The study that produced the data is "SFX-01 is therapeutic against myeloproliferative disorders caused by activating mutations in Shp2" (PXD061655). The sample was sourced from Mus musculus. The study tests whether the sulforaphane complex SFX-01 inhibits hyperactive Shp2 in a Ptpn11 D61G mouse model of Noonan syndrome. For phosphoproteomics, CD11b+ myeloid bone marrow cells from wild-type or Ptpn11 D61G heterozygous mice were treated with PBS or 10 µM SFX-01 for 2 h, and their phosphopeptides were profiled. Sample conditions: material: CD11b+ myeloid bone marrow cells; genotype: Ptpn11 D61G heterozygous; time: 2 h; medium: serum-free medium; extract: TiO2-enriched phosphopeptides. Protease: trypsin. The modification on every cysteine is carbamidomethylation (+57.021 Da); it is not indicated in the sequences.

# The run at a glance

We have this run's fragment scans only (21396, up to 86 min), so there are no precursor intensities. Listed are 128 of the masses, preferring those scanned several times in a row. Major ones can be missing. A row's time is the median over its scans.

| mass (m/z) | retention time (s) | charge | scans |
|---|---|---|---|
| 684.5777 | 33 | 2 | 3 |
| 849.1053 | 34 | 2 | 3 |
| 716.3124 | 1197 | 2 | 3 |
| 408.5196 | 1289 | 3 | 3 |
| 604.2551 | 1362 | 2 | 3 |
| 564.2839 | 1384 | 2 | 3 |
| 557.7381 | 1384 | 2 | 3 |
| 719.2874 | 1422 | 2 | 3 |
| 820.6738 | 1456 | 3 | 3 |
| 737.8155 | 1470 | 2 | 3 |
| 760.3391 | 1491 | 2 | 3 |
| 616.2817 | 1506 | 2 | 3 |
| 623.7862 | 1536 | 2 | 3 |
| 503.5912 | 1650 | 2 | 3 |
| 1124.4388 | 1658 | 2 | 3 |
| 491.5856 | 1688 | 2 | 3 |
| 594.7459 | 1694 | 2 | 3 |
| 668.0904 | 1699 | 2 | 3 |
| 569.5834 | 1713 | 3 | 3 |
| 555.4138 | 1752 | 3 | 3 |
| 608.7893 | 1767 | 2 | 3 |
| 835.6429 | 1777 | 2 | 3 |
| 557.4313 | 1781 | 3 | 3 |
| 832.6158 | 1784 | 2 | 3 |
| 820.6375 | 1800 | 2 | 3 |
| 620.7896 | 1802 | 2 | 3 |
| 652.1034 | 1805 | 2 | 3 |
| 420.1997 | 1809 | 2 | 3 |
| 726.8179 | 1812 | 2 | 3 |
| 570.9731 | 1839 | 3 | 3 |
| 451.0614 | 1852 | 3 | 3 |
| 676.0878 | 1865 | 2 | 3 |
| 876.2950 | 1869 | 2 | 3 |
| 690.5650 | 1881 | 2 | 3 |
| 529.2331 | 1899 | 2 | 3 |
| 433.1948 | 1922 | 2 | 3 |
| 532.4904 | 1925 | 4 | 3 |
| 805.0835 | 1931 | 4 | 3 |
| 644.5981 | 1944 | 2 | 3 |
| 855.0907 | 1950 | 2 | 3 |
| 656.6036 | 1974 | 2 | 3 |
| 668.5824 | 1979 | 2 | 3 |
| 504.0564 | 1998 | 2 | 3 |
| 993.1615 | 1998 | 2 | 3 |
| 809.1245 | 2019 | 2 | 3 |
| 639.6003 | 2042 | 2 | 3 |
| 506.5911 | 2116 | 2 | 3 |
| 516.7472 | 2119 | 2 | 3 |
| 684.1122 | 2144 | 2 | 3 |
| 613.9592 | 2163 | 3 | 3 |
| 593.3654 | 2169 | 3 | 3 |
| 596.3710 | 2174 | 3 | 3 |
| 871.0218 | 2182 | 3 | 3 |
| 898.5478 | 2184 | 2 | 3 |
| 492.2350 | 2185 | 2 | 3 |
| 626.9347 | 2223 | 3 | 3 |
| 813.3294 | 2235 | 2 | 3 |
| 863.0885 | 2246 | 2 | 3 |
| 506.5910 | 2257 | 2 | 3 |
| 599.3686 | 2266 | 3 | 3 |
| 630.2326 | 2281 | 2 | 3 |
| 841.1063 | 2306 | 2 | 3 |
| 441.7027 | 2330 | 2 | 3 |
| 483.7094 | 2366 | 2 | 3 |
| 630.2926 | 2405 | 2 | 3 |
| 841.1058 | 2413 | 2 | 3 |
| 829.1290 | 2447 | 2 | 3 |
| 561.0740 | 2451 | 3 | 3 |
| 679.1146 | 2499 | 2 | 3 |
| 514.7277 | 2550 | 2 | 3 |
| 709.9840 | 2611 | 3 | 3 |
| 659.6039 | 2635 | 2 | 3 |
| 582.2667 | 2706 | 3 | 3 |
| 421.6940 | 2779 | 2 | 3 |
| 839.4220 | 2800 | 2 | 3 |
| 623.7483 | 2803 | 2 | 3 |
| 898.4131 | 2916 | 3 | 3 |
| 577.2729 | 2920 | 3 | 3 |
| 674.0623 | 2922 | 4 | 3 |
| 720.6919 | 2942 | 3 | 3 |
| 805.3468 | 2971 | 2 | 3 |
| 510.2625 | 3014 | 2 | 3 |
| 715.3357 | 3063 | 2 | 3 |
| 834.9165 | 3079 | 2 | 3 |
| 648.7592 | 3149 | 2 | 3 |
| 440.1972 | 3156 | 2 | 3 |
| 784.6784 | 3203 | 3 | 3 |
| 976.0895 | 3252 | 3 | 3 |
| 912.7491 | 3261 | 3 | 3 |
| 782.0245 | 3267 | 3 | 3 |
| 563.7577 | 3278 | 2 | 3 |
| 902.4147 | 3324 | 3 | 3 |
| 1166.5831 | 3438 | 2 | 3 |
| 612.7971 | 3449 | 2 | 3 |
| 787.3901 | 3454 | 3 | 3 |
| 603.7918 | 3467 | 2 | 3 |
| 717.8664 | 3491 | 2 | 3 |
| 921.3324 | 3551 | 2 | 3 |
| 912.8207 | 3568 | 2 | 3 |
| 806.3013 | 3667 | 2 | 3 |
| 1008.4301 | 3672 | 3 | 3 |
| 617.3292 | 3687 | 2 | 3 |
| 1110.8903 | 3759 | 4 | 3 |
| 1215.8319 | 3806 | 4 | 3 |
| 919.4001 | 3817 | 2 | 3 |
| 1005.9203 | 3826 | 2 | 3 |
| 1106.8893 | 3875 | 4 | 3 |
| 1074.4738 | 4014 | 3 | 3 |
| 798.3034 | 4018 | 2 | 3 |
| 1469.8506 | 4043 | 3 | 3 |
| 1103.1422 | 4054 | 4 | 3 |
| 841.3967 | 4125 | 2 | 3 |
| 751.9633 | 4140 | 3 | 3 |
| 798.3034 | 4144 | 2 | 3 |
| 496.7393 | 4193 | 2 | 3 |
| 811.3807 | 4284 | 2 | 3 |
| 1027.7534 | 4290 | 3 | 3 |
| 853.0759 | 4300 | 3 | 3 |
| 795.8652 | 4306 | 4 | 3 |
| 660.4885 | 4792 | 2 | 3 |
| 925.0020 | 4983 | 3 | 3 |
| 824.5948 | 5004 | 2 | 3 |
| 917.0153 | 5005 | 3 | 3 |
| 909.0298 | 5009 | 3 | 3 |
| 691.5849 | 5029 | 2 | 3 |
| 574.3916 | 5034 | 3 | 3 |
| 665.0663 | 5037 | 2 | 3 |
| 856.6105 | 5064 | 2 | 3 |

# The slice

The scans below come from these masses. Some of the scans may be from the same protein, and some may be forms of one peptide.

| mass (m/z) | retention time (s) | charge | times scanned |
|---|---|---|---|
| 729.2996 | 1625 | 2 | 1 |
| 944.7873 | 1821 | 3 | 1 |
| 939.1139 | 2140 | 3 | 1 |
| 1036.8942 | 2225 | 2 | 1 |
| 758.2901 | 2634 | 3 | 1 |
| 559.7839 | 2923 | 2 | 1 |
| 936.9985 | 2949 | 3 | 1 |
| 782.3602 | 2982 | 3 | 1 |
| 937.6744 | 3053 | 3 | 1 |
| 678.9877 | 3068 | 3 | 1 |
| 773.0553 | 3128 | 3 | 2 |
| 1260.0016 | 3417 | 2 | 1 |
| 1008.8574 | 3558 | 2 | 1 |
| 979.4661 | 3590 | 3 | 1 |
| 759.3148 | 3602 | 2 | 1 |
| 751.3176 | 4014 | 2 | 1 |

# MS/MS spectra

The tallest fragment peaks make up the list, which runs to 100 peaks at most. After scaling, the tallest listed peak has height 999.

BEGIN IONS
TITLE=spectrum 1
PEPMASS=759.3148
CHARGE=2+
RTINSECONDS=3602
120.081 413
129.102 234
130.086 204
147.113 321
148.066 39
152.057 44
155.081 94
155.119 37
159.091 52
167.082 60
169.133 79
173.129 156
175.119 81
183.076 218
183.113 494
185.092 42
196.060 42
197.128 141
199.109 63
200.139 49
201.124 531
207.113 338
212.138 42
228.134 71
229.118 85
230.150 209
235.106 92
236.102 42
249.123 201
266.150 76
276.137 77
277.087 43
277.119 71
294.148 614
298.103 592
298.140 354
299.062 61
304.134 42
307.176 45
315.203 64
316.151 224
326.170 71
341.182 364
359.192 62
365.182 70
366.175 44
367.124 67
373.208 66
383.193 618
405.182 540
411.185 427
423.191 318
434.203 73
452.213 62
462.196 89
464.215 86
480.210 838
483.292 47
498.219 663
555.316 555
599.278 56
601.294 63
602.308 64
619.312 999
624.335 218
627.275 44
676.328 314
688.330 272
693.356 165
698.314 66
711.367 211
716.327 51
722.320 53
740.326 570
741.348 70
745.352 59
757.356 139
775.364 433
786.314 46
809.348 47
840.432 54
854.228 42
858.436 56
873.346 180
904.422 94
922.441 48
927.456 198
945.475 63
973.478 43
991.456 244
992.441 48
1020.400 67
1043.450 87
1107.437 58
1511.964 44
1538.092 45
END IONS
Top hit: [Gln->pyro-Glu]-QADLSFSS[Phospho]PVEM[Oxidation]K
ID confidence: 0.98
From: Heterogeneous nuclear ribonucleoproteins C1/C2 (Hnrnpc, Q9Z204)
Ions assigned: {"y(1)": 147.113, "y(2)": 294.148, "y(3)": 423.191, "y(5)": 619.312, "y(6)": 786.314, "y(7)": 873.346, "y(8)": 1020.400, "y(9)": 1107.437, "b(2)": 183.076, "b(3)": 298.103, "b(4)": 411.185, "b(5)": 498.219, "y(1)-H2O": 129.102, "y(1)-NH3": 130.086, "y(2)-CH4SO": 230.150, "y(2)-H2O": 276.137, "y(2)-NH3": 277.119, "y(3)-CH4SO": 359.192, "y(3)-H2O": 405.182, "y(5)-CH4SO": 555.316, "y(6)-H3PO4": 688.330, "y(7)-H3PO4": 775.364, "y(7)-CH4SO": 809.348, "y(8)-H3PO4": 922.441, "y(9)-CH4SO": 1043.450, "b(5)-H2O": 480.210, "b(6)-H2O": 627.275, "a(2)": 155.081, "a(4)": 383.193, "internal-PV-CO": 169.133, "internal-LS-CO": 173.129, "internal-LS-H2O": 183.113, "internal-PV": 197.128, "internal-LS": 201.124, "internal-SF-CO": 207.113, "internal-DL": 229.118, "internal-SF": 235.106, "internal-EM[Oxidation]": 277.087, "internal-DLS-H2O": 298.140, "internal-DLS": 316.151, "internal-PVE": 326.170, "imm. F": 120.081}

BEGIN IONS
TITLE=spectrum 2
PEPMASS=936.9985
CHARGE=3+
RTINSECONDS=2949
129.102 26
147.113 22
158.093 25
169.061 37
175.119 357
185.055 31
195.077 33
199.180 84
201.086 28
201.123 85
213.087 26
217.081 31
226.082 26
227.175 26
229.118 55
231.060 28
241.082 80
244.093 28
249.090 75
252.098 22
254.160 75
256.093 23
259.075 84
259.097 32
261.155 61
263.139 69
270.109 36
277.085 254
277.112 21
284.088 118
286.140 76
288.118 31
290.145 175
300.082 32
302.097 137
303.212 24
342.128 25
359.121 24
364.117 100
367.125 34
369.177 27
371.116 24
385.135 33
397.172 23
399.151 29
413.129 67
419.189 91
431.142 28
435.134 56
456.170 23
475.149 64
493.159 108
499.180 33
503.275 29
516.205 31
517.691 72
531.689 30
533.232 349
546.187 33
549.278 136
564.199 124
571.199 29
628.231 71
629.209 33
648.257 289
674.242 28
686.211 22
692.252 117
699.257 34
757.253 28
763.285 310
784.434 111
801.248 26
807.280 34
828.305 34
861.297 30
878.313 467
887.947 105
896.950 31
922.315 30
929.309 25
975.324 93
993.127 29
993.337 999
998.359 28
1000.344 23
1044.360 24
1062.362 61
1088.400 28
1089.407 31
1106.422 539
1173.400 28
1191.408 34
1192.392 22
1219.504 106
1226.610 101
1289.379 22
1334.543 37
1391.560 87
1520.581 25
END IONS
Top hit: M[Oxidation]ESEAGADDS[Phospho]AEEGDLLDDDDNEDR
ID confidence: 0.99
From: Heterogeneous nuclear ribonucleoproteins C1/C2 (Hnrnpc, Q9Z204)
Ions assigned: {"y(1)": 175.119, "y(2)": 290.145, "y(3)": 419.189, "y(4)": 533.232, "y(5)": 648.257, "y(6)": 763.285, "y(7)": 878.313, "y(8)": 993.337, "y(9)": 1106.422, "y(10)": 1219.504, "y(11)": 1334.543, "y(12)": 1391.560, "y(13)": 1520.581, "b(2)": 277.085, "b(3)": 364.117, "b(4)": 493.159, "b(5)": 564.199, "b(7)": 692.252, "b(8)": 807.280, "b(9)": 922.315, "b(12)": 1289.379, "y(1)-NH3": 158.093, "y(4)-NH3": 516.205, "y(7)-NH3^2": 431.142, "y(8)-H2O": 975.324, "y(9)-H2O": 1088.400, "y(9)-NH3": 1089.407, "b(2)-CH4SO": 213.087, "b(2)-H2O": 259.075, "b(4)-H2O": 475.149, "b(5)-H2O": 546.187, "b(7)-H2O": 674.242, "b(11)-H3PO4": 1062.362, "b(12)-H3PO4": 1191.408, "a(2)": 249.090, "internal-LL-CO": 199.180, "internal-EA": 201.086, "internal-DL-CO": 201.123, "internal-ES": 217.081, "internal-NE-H2O": 226.082, "internal-LL": 227.175, "internal-DL": 229.118, "internal-DD": 231.060, "internal-NE": 244.093, "internal-SEA-H2O": 270.109, "internal-GDL": 286.140, "internal-SEA": 288.118, "internal-ADD": 302.097, "internal-DNE": 359.121}

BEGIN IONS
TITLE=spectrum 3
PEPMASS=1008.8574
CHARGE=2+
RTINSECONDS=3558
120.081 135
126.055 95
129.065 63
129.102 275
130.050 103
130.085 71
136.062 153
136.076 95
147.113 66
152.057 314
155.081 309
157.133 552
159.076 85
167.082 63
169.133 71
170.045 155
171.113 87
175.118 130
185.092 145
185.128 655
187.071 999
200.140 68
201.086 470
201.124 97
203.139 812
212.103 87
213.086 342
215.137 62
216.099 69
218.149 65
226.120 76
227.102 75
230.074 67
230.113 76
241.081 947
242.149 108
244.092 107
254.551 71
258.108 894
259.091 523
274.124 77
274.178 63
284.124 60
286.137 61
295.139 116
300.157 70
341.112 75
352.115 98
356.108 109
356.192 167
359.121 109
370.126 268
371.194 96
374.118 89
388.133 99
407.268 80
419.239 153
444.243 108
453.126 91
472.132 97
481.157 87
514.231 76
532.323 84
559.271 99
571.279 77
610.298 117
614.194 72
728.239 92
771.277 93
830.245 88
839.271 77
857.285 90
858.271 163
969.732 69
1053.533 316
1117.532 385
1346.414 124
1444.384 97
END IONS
Top hit: EEEEDNEDDGS[Phospho]DLGEALA
ID confidence: 0.90
From: Chromatin accessibility complex protein 1 (Chrac1, Q9JKP8)
Ions assigned: {"y(2)": 203.139, "y(3)": 274.178, "b(2)": 259.091, "b(3)": 388.133, "b(12)": 1444.384, "y(2)-H2O": 185.128, "b(2)-H2O": 241.081, "b(3)-H2O": 370.126, "b(5)-H2O": 614.194, "b(6)-H2O": 728.239, "b(12)-H3PO4": 1346.414, "internal-GEA": 258.108, "internal-DLG": 286.137, "internal-EED-H2O": 356.108, "internal-EDN": 359.121, "internal-EED": 374.118}

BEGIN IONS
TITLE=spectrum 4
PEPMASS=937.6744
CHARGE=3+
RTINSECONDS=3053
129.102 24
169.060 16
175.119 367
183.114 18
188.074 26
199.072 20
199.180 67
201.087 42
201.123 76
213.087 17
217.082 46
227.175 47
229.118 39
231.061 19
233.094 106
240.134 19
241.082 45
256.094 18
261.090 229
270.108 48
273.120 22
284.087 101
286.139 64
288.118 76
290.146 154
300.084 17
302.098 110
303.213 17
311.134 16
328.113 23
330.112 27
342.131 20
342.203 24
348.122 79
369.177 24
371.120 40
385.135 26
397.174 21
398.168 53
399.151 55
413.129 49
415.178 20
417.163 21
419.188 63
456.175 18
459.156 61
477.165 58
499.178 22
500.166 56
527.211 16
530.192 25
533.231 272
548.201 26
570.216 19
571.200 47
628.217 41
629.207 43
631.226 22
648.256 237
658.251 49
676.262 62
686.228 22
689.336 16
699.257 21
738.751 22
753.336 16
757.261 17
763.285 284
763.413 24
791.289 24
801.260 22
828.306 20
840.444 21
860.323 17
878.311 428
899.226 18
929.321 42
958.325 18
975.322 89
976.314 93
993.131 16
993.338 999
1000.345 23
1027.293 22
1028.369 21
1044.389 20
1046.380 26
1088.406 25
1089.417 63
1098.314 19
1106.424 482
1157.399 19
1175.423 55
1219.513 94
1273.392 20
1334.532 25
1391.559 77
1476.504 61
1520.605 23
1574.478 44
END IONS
Top hit: M[Oxidation]ES[Phospho]EAGADDSAEEGDLLDDDDNEDR via the M+2 peak
ID confidence: 0.60
Alternatives: M[Oxidation]ESEAGADDS[Phospho]AEEGDLLDDDDNEDR via the M+2 peak (prob. 0.30)
From: Heterogeneous nuclear ribonucleoproteins C1/C2 (Hnrnpc, Q9Z204)
Ions assigned (first sequence): {"y(1)": 175.119, "y(2)": 290.146, "y(3)": 419.188, "y(4)": 533.231, "y(5)": 648.256, "y(6)": 763.285, "y(7)": 878.311, "y(8)": 993.338, "y(9)": 1106.424, "y(10)": 1219.513, "y(11)": 1334.532, "y(12)": 1391.559, "y(13)": 1520.605, "y(2)-NH3": 273.120, "y(5)-NH3": 631.226, "y(8)-H2O": 975.322, "y(8)-NH3": 976.314, "y(9)-H2O": 1088.406, "y(19)-NH3^2": 1046.380, "b(2)-CH4SO": 213.087, "internal-LL-CO": 199.180, "internal-EA": 201.087, "internal-DL-CO": 201.123, "internal-LL": 227.175, "internal-DL": 229.118, "internal-DD": 231.061, "internal-SAE-H2O": 270.108, "internal-GDL": 286.139, "internal-SAE": 288.118, "internal-ADD": 302.098, "internal-DLL": 342.203, "internal-SAEE": 417.163, "y(9)-H2O+i": 1089.417}

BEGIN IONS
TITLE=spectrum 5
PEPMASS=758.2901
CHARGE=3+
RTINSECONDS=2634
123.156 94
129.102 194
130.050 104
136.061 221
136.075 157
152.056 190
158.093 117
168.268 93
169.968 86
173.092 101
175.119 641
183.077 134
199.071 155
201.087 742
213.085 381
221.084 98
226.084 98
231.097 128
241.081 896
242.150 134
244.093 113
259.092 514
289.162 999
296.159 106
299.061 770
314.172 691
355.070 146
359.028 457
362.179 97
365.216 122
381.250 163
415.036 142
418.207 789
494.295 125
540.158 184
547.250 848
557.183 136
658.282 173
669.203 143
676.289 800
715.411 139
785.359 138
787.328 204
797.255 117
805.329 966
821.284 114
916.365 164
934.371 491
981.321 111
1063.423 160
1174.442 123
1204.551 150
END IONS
Top hit: EALIQDDS[Phospho]EEEEEEEENR
ID confidence: 0.99
From: ATP-binding cassette sub-family F member 1 (Abcf1, Q6P542)
Ions assigned: {"y(1)": 175.119, "y(2)": 289.162, "y(3)": 418.207, "y(4)": 547.250, "y(5)": 676.289, "y(6)": 805.329, "y(7)": 934.371, "y(8)": 1063.423, "b(2)": 201.087, "b(3)": 314.172, "b(7)": 785.359, "y(1)-NH3": 158.093, "y(5)-H2O": 658.282, "y(6)-H2O": 787.328, "y(7)-H2O": 916.365, "y(9)-H2O": 1174.442, "b(2)-H2O": 183.077, "b(3)-H2O": 296.159, "a(2)": 173.092, "internal-EE-CO": 231.097, "internal-EE-H2O": 241.081, "internal-IQ": 242.150, "internal-QD": 244.093, "internal-EE": 259.092}

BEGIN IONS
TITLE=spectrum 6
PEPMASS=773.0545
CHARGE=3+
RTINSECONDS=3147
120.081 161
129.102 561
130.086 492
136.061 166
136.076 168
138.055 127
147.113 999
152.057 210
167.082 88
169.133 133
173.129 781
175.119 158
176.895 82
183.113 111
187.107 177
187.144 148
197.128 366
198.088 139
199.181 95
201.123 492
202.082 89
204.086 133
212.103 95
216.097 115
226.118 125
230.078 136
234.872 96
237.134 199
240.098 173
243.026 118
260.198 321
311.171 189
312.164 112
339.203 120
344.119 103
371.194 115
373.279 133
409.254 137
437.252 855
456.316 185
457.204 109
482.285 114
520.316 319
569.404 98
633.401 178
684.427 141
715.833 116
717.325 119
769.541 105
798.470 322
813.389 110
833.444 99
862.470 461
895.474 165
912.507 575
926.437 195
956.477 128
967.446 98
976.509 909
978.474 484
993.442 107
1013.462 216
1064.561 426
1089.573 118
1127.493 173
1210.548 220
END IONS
Top hit: no reliable match

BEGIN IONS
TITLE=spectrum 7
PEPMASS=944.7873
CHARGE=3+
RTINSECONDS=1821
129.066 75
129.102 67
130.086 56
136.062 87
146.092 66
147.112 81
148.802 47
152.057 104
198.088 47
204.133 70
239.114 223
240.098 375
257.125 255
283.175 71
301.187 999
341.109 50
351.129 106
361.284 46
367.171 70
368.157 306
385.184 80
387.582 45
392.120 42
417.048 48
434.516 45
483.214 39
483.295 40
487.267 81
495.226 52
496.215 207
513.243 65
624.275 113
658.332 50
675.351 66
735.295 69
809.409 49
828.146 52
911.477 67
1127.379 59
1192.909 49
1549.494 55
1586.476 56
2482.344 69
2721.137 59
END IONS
Top hit: QQQQQQQQQQQQQQQHVTSWPGK
ID confidence: 0.90
From: Vascular endothelial zinc finger 1 (Vezf1, Q9Z162)
Ions assigned: {"y(1)": 147.112, "y(2)": 204.133, "y(3)": 301.187, "y(4)": 487.267, "y(6)": 675.351, "y(8)": 911.477, "b(2)": 257.125, "b(3)": 385.184, "b(4)": 513.243, "y(1)-H2O": 129.102, "y(1)-NH3": 130.086, "y(3)-H2O": 283.175, "b(2)-H2O": 239.114, "b(2)-NH3": 240.098, "b(3)-H2O": 367.171, "b(3)-NH3": 368.157, "b(4)-H2O": 495.226, "b(4)-NH3": 496.215, "b(5)-NH3": 624.275}

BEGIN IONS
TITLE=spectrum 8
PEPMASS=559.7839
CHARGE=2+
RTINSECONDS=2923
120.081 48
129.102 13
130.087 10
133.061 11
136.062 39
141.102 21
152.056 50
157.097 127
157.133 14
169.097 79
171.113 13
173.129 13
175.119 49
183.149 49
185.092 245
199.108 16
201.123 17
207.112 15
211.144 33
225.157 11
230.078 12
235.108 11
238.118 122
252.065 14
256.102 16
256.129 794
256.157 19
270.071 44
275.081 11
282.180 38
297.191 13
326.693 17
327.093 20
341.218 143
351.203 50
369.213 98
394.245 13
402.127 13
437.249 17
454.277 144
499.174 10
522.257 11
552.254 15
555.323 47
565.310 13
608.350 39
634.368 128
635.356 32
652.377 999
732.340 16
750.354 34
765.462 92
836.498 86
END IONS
Top hit: SPALPTPLS[Phospho]R
ID confidence: 0.98
From: Metal transporter CNNM4 (Cnnm4, Q69ZF7)
Ions assigned: {"y(1)": 175.119, "y(4)": 552.254, "y(6)": 750.354, "b(2)": 185.092, "b(3)": 256.129, "b(4)": 369.213, "y(4)-H3PO4": 454.277, "y(5)-H3PO4": 555.323, "y(6)-H3PO4": 652.377, "y(6)-H2O": 732.340, "y(6)-H3PO4^2": 326.693, "y(7)-H3PO4": 765.462, "y(8)-H3PO4": 836.498, "b(3)-H2O": 238.118, "b(4)-H2O": 351.203, "a(2)": 157.097, "a(4)": 341.218, "internal-PA-CO": 141.102, "internal-PA": 169.097, "internal-PT-CO": 171.113, "internal-LP-CO": 183.149, "internal-PT": 199.108, "internal-LP": 211.144, "internal-PAL": 282.180}

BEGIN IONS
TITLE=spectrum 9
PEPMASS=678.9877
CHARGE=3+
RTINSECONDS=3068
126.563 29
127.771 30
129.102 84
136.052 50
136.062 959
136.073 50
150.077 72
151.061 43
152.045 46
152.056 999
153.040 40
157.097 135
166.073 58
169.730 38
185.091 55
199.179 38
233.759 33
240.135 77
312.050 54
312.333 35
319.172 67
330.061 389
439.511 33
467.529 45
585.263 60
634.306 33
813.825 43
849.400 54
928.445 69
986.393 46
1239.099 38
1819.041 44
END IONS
Top hit: SPSGGAAGPLLT[Phospho]PSQSLDGSR
ID confidence: 0.85
From: BTB/POZ domain-containing protein KCTD12 (Kctd12, Q6WVG3)
Ions assigned: {"y(3)": 319.172, "y(6)": 634.306, "y(8)": 849.400, "b(2)": 185.091, "b(8)": 585.263, "y(9)-H2O": 928.445, "a(2)": 157.097}

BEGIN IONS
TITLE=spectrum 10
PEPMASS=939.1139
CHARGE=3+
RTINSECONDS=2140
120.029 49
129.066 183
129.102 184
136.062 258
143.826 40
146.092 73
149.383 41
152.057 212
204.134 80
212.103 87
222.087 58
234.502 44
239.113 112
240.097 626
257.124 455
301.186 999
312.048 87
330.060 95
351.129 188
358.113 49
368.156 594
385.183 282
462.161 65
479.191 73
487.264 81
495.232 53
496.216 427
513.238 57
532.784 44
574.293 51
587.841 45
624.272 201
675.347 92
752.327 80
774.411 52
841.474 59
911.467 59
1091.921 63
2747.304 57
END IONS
Compared with scan 7, the neutral mass is about 17.02 Da lighter. Recurring here: that scan's y(2), y(3), y(4), y(6) and y(8). Moved by the same mass: scan 7's b(2) to 240.097, b(3) to 368.156, b(4) to 496.216.
Top hit: [Gln->pyro-Glu]-QQQQQQQQQQQQQQQHVTSWPGK
ID confidence: 0.99
From: Vascular endothelial zinc finger 1 (Vezf1, Q9Z162)
Ions assigned: {"y(2)": 204.134, "y(3)": 301.186, "y(4)": 487.264, "y(5)": 574.293, "y(6)": 675.347, "y(7)": 774.411, "y(8)": 911.467, "b(2)": 240.097, "b(3)": 368.156, "b(4)": 496.216, "b(5)": 624.272, "b(6)": 752.327, "y(1)-H2O": 129.102, "b(2)-H2O": 222.087, "b(3)-NH3": 351.129, "b(4)-NH3": 479.191, "a(2)": 212.103, "internal-QQ": 257.124, "internal-QQQ": 385.183, "internal-QQQQ": 513.238}

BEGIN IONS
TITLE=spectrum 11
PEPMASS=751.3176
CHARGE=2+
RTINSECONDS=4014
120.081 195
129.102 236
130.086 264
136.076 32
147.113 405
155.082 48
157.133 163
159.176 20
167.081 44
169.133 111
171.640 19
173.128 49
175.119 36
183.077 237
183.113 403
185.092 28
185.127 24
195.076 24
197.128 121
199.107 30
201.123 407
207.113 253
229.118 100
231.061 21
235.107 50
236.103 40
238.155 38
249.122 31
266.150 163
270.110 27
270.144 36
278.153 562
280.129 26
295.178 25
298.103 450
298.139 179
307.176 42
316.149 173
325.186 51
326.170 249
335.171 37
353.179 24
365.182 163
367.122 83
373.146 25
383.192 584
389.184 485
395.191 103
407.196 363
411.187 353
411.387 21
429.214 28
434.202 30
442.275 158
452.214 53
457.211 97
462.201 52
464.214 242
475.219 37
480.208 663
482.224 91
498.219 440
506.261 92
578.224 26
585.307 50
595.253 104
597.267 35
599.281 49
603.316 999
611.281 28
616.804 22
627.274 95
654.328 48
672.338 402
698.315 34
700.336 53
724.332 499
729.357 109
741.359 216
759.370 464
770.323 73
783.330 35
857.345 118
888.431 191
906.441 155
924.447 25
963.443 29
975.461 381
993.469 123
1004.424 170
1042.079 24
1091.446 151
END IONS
Relative to scan 1, this peptide measures about 15.99 Da lighter. The peaks in common include scan 1's b(2), b(3), b(4), b(5) and y(1). Shifted by that mass: that scan's y(2) to 278.153, y(3) to 407.196, y(5) to 603.316, y(7) to 857.345, y(9) to 1091.446.
Top hit: [Gln->pyro-Glu]-QADLSFSS[Phospho]PVEMK
ID confidence: 0.99
From: Heterogeneous nuclear ribonucleoproteins C1/C2 (Hnrnpc, Q9Z204)
Ions assigned: {"y(1)": 147.113, "y(2)": 278.153, "y(3)": 407.196, "y(4)": 506.261, "y(5)": 603.316, "y(7)": 857.345, "y(9)": 1091.446, "b(2)": 183.077, "b(3)": 298.103, "b(4)": 411.187, "b(5)": 498.219, "y(1)-H2O": 129.102, "y(1)-NH3": 130.086, "y(3)-H2O": 389.184, "y(5)-H2O": 585.307, "y(6)-H3PO4": 672.338, "y(7)-H3PO4": 759.370, "y(8)-H3PO4": 906.441, "y(9)-H3PO4": 993.469, "b(5)-H2O": 480.208, "b(6)-H2O": 627.274, "a(2)": 155.082, "a(3)": 270.110, "a(4)": 383.192, "internal-PV-CO": 169.133, "internal-LS-CO": 173.128, "internal-LS-H2O": 183.113, "internal-PV": 197.128, "internal-LS": 201.123, "internal-SF-CO": 207.113, "internal-DL": 229.118, "internal-SF": 235.107, "internal-DLS-H2O": 298.139, "internal-DLS": 316.149, "internal-PVE": 326.170, "internal-PVEM": 457.211, "imm. F": 120.081}

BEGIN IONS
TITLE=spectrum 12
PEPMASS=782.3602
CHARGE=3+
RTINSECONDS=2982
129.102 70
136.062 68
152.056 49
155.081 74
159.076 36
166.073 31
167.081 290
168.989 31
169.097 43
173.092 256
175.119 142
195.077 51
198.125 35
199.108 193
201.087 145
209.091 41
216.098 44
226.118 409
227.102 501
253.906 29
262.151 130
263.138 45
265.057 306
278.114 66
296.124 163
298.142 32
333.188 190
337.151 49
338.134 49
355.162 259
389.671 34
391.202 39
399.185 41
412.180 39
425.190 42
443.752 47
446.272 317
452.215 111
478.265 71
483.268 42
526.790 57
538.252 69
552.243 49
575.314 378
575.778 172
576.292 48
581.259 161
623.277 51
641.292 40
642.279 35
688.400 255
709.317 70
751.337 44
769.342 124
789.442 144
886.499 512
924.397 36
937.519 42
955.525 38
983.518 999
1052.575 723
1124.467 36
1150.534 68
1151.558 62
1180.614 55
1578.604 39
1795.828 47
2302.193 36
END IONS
Top hit: AEPEPQEGASAGAPS[Phospho]PTLELASR
ID confidence: 0.98
From: BTB/POZ domain-containing protein KCTD12 (Kctd12, Q6WVG3)
Ions assigned: {"y(1)": 175.119, "y(2)": 262.151, "y(3)": 333.188, "y(4)": 446.272, "y(5)": 575.314, "y(6)": 688.400, "y(7)": 789.442, "y(8)": 886.499, "y(8)^2": 443.752, "y(10)^2": 575.778, "b(2)": 201.087, "b(3)": 298.142, "y(9)-H3PO4": 955.525, "y(9)-H3PO4^2": 478.265, "y(10)-H3PO4": 1052.575, "y(10)-H3PO4^2": 526.790, "a(2)": 173.092, "internal-AS": 159.076, "internal-AP": 169.097, "internal-PQ-CO": 198.125, "internal-PT": 199.108, "internal-EP-H2O": 209.091, "internal-GAS": 216.098, "internal-PQ": 226.118, "internal-EP": 227.102, "internal-PS[Phospho]": 265.057, "internal-EPQ-H2O": 337.151, "internal-EPQ": 355.162, "internal-PQEG": 412.180, "internal-PEPQ": 452.215, "internal-PEPQE": 581.259}

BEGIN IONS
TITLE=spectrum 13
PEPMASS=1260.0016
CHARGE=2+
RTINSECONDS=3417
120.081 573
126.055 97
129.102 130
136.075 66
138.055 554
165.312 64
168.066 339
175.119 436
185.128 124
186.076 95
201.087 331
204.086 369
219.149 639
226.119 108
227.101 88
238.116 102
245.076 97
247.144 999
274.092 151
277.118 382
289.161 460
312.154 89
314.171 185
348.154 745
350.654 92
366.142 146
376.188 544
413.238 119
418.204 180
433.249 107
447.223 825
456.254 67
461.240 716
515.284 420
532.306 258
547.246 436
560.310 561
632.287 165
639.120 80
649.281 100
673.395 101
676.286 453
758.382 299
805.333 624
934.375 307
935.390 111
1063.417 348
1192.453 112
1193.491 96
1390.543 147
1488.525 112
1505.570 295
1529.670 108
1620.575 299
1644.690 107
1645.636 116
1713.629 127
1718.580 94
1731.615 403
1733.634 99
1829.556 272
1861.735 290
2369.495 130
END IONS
Against scan 5, the neutral mass is about 246.14 Da heavier. Shared peaks include scan 5's y(1), y(2), y(3), y(4), y(5), y(6), y(7) and y(8). Moved by the same mass: that scan's b(2) to 447.223 (b(4) here), b(3) to 560.310 (b(5) here).
Top hit: VFEALIQDDS[Phospho]EEEEEEEENR
ID confidence: 0.99
From: ATP-binding cassette sub-family F member 1 (Abcf1, Q6P542)
Ions assigned: {"y(1)": 175.119, "y(2)": 289.161, "y(3)": 418.204, "y(4)": 547.246, "y(5)": 676.286, "y(6)": 805.333, "y(7)": 934.375, "y(8)": 1063.417, "y(9)": 1192.453, "b(2)": 247.144, "b(3)": 376.188, "b(4)": 447.223, "b(5)": 560.310, "b(6)": 673.395, "y(13)-H3PO4": 1620.575, "y(15)-H3PO4": 1861.735, "a(2)": 219.149, "internal-AL": 185.128, "internal-EA": 201.087, "internal-FE": 277.118, "internal-EAL": 314.171, "internal-FEA": 348.154, "internal-FEAL": 461.240, "imm. F": 120.081}

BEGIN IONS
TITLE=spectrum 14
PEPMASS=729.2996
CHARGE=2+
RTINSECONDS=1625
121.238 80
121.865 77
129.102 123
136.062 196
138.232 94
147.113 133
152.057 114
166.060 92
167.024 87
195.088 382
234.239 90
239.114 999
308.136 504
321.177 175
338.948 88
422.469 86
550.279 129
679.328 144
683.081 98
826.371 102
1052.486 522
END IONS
Top hit: THS[Phospho]PEFETQSSK
ID confidence: 0.99
From: Zinc finger protein 768 (Znf768, Q8R0T2)
Ions assigned: {"y(1)": 147.113, "y(3)": 321.177, "y(5)": 550.279, "y(6)": 679.328, "y(9)": 1052.486, "b(2)": 239.114, "y(1)-H2O": 129.102, "b(3)-H3PO4": 308.136}

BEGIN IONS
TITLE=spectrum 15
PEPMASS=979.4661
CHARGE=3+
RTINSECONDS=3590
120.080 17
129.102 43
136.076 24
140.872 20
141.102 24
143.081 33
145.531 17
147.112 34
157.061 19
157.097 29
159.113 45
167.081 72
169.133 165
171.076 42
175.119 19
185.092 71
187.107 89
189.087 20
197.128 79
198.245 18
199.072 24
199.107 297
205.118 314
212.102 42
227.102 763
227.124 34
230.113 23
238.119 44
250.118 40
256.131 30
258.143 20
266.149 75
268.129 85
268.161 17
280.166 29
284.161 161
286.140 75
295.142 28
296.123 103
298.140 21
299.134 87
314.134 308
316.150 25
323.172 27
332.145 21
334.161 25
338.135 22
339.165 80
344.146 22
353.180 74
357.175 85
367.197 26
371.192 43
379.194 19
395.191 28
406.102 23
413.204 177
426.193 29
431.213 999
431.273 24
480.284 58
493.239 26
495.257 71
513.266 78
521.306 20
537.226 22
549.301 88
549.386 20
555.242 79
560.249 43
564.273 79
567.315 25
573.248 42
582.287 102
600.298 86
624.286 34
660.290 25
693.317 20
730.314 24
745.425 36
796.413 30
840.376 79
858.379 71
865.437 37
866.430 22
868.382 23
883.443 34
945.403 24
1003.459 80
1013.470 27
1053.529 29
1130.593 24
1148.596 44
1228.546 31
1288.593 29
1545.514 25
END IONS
Top hit: no peptide assigned

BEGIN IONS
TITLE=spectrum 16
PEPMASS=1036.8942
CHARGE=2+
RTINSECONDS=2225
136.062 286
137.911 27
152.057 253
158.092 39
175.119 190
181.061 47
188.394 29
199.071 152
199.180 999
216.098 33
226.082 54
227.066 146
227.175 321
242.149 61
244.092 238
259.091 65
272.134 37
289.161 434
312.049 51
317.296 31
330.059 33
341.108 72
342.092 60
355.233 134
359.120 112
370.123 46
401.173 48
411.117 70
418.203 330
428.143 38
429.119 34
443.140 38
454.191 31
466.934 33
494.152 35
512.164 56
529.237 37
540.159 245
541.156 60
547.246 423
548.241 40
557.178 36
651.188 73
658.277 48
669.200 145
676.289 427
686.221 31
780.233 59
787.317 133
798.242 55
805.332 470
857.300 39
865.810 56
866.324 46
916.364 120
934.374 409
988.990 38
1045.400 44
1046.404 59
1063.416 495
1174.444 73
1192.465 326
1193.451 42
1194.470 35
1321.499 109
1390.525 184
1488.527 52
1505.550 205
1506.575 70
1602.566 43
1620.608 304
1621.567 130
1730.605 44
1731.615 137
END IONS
Relative to scan 5, the neutral mass is about 200.07 Da lighter. Recurring here: scan 5's y(1), y(2), y(3), y(4), y(5), y(6), y(7) and y(8).
Top hit: LIQDDS[Phospho]EEEEEEEENR
ID confidence: 0.99
From: ATP-binding cassette sub-family F member 1 (Abcf1, Q6P542)
Ions assigned: {"y(1)": 175.119, "y(2)": 289.161, "y(3)": 418.203, "y(4)": 547.246, "y(5)": 676.289, "y(6)": 805.332, "y(7)": 934.374, "y(8)": 1063.416, "y(9)": 1192.465, "y(10)": 1321.499, "b(2)": 227.175, "b(3)": 355.233, "y(1)-NH3": 158.092, "y(2)-NH3": 272.134, "y(3)-NH3": 401.173, "y(4)-H2O": 529.237, "y(5)-H2O": 658.277, "y(6)-H2O": 787.317, "y(7)-H2O": 916.364, "y(8)-H2O": 1045.400, "y(9)-H2O": 1174.444, "y(11)-H3PO4": 1390.525, "y(12)-H3PO4": 1505.550, "a(2)": 199.180, "internal-QD-CO": 216.098, "internal-IQ": 242.149, "internal-QD": 244.092, "internal-EE": 259.091, "internal-QDD": 359.120}

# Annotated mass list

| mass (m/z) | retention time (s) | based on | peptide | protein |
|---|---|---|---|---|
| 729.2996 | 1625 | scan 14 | THS[Phospho]PEFETQSSK | Znf768 |
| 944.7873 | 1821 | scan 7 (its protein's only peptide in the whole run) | QQQQQQQQQQQQQQQHVTSWPGK | Vezf1 (rests on one peptide) |
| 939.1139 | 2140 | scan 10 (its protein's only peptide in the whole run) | [Gln->pyro-Glu]-QQQQQQQQQQQQQQQHVTSWPGK | Vezf1 (rests on one peptide) |
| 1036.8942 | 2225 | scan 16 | LIQDDS[Phospho]EEEEEEEENR | Abcf1 |
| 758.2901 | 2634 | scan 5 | EALIQDDS[Phospho]EEEEEEEENR | Abcf1 |
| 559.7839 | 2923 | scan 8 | SPALPTPLS[Phospho]R | Cnnm4 |
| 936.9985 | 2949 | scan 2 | M[Oxidation]ESEAGADDS[Phospho]AEEGDLLDDDDNEDR | Hnrnpc |
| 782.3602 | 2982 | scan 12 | AEPEPQEGASAGAPS[Phospho]PTLELASR | Kctd12 |
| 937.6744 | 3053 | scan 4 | M[Oxidation]ES[Phospho]EAGADDSAEEGDLLDDDDNEDR via the M+2 peak (site uncertain) | Hnrnpc |
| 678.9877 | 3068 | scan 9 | SPSGGAAGPLLT[Phospho]PSQSLDGSR | Kctd12 |
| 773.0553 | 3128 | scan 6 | not assigned | - |
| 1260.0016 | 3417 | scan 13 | VFEALIQDDS[Phospho]EEEEEEEENR | Abcf1 |
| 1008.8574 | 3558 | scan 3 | EEEEDNEDDGS[Phospho]DLGEALA | Chrac1 |
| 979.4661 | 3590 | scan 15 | not assigned | - |
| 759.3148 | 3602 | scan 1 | [Gln->pyro-Glu]-QADLSFSS[Phospho]PVEM[Oxidation]K | Hnrnpc |
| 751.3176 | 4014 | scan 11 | [Gln->pyro-Glu]-QADLSFSS[Phospho]PVEMK | Hnrnpc |

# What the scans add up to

- Scans 1, 2, 4 and 11: 2 peptides of Heterogeneous nuclear ribonucleoproteins C1/C2 (Hnrnpc, Q9Z204). These scans cover residues 225-237 and 259-283 of its 313 residues.
- Scans 5, 13 and 16: 3 peptides of ATP-binding cassette sub-family F member 1 (Abcf1, Q6P542). These scans cover residues 129-148 of its 837 residues.
- Scans 9 and 12: 2 peptides of BTB/POZ domain-containing protein KCTD12 (Kctd12, Q6WVG3). These scans cover residues 164-207 of its 327 residues.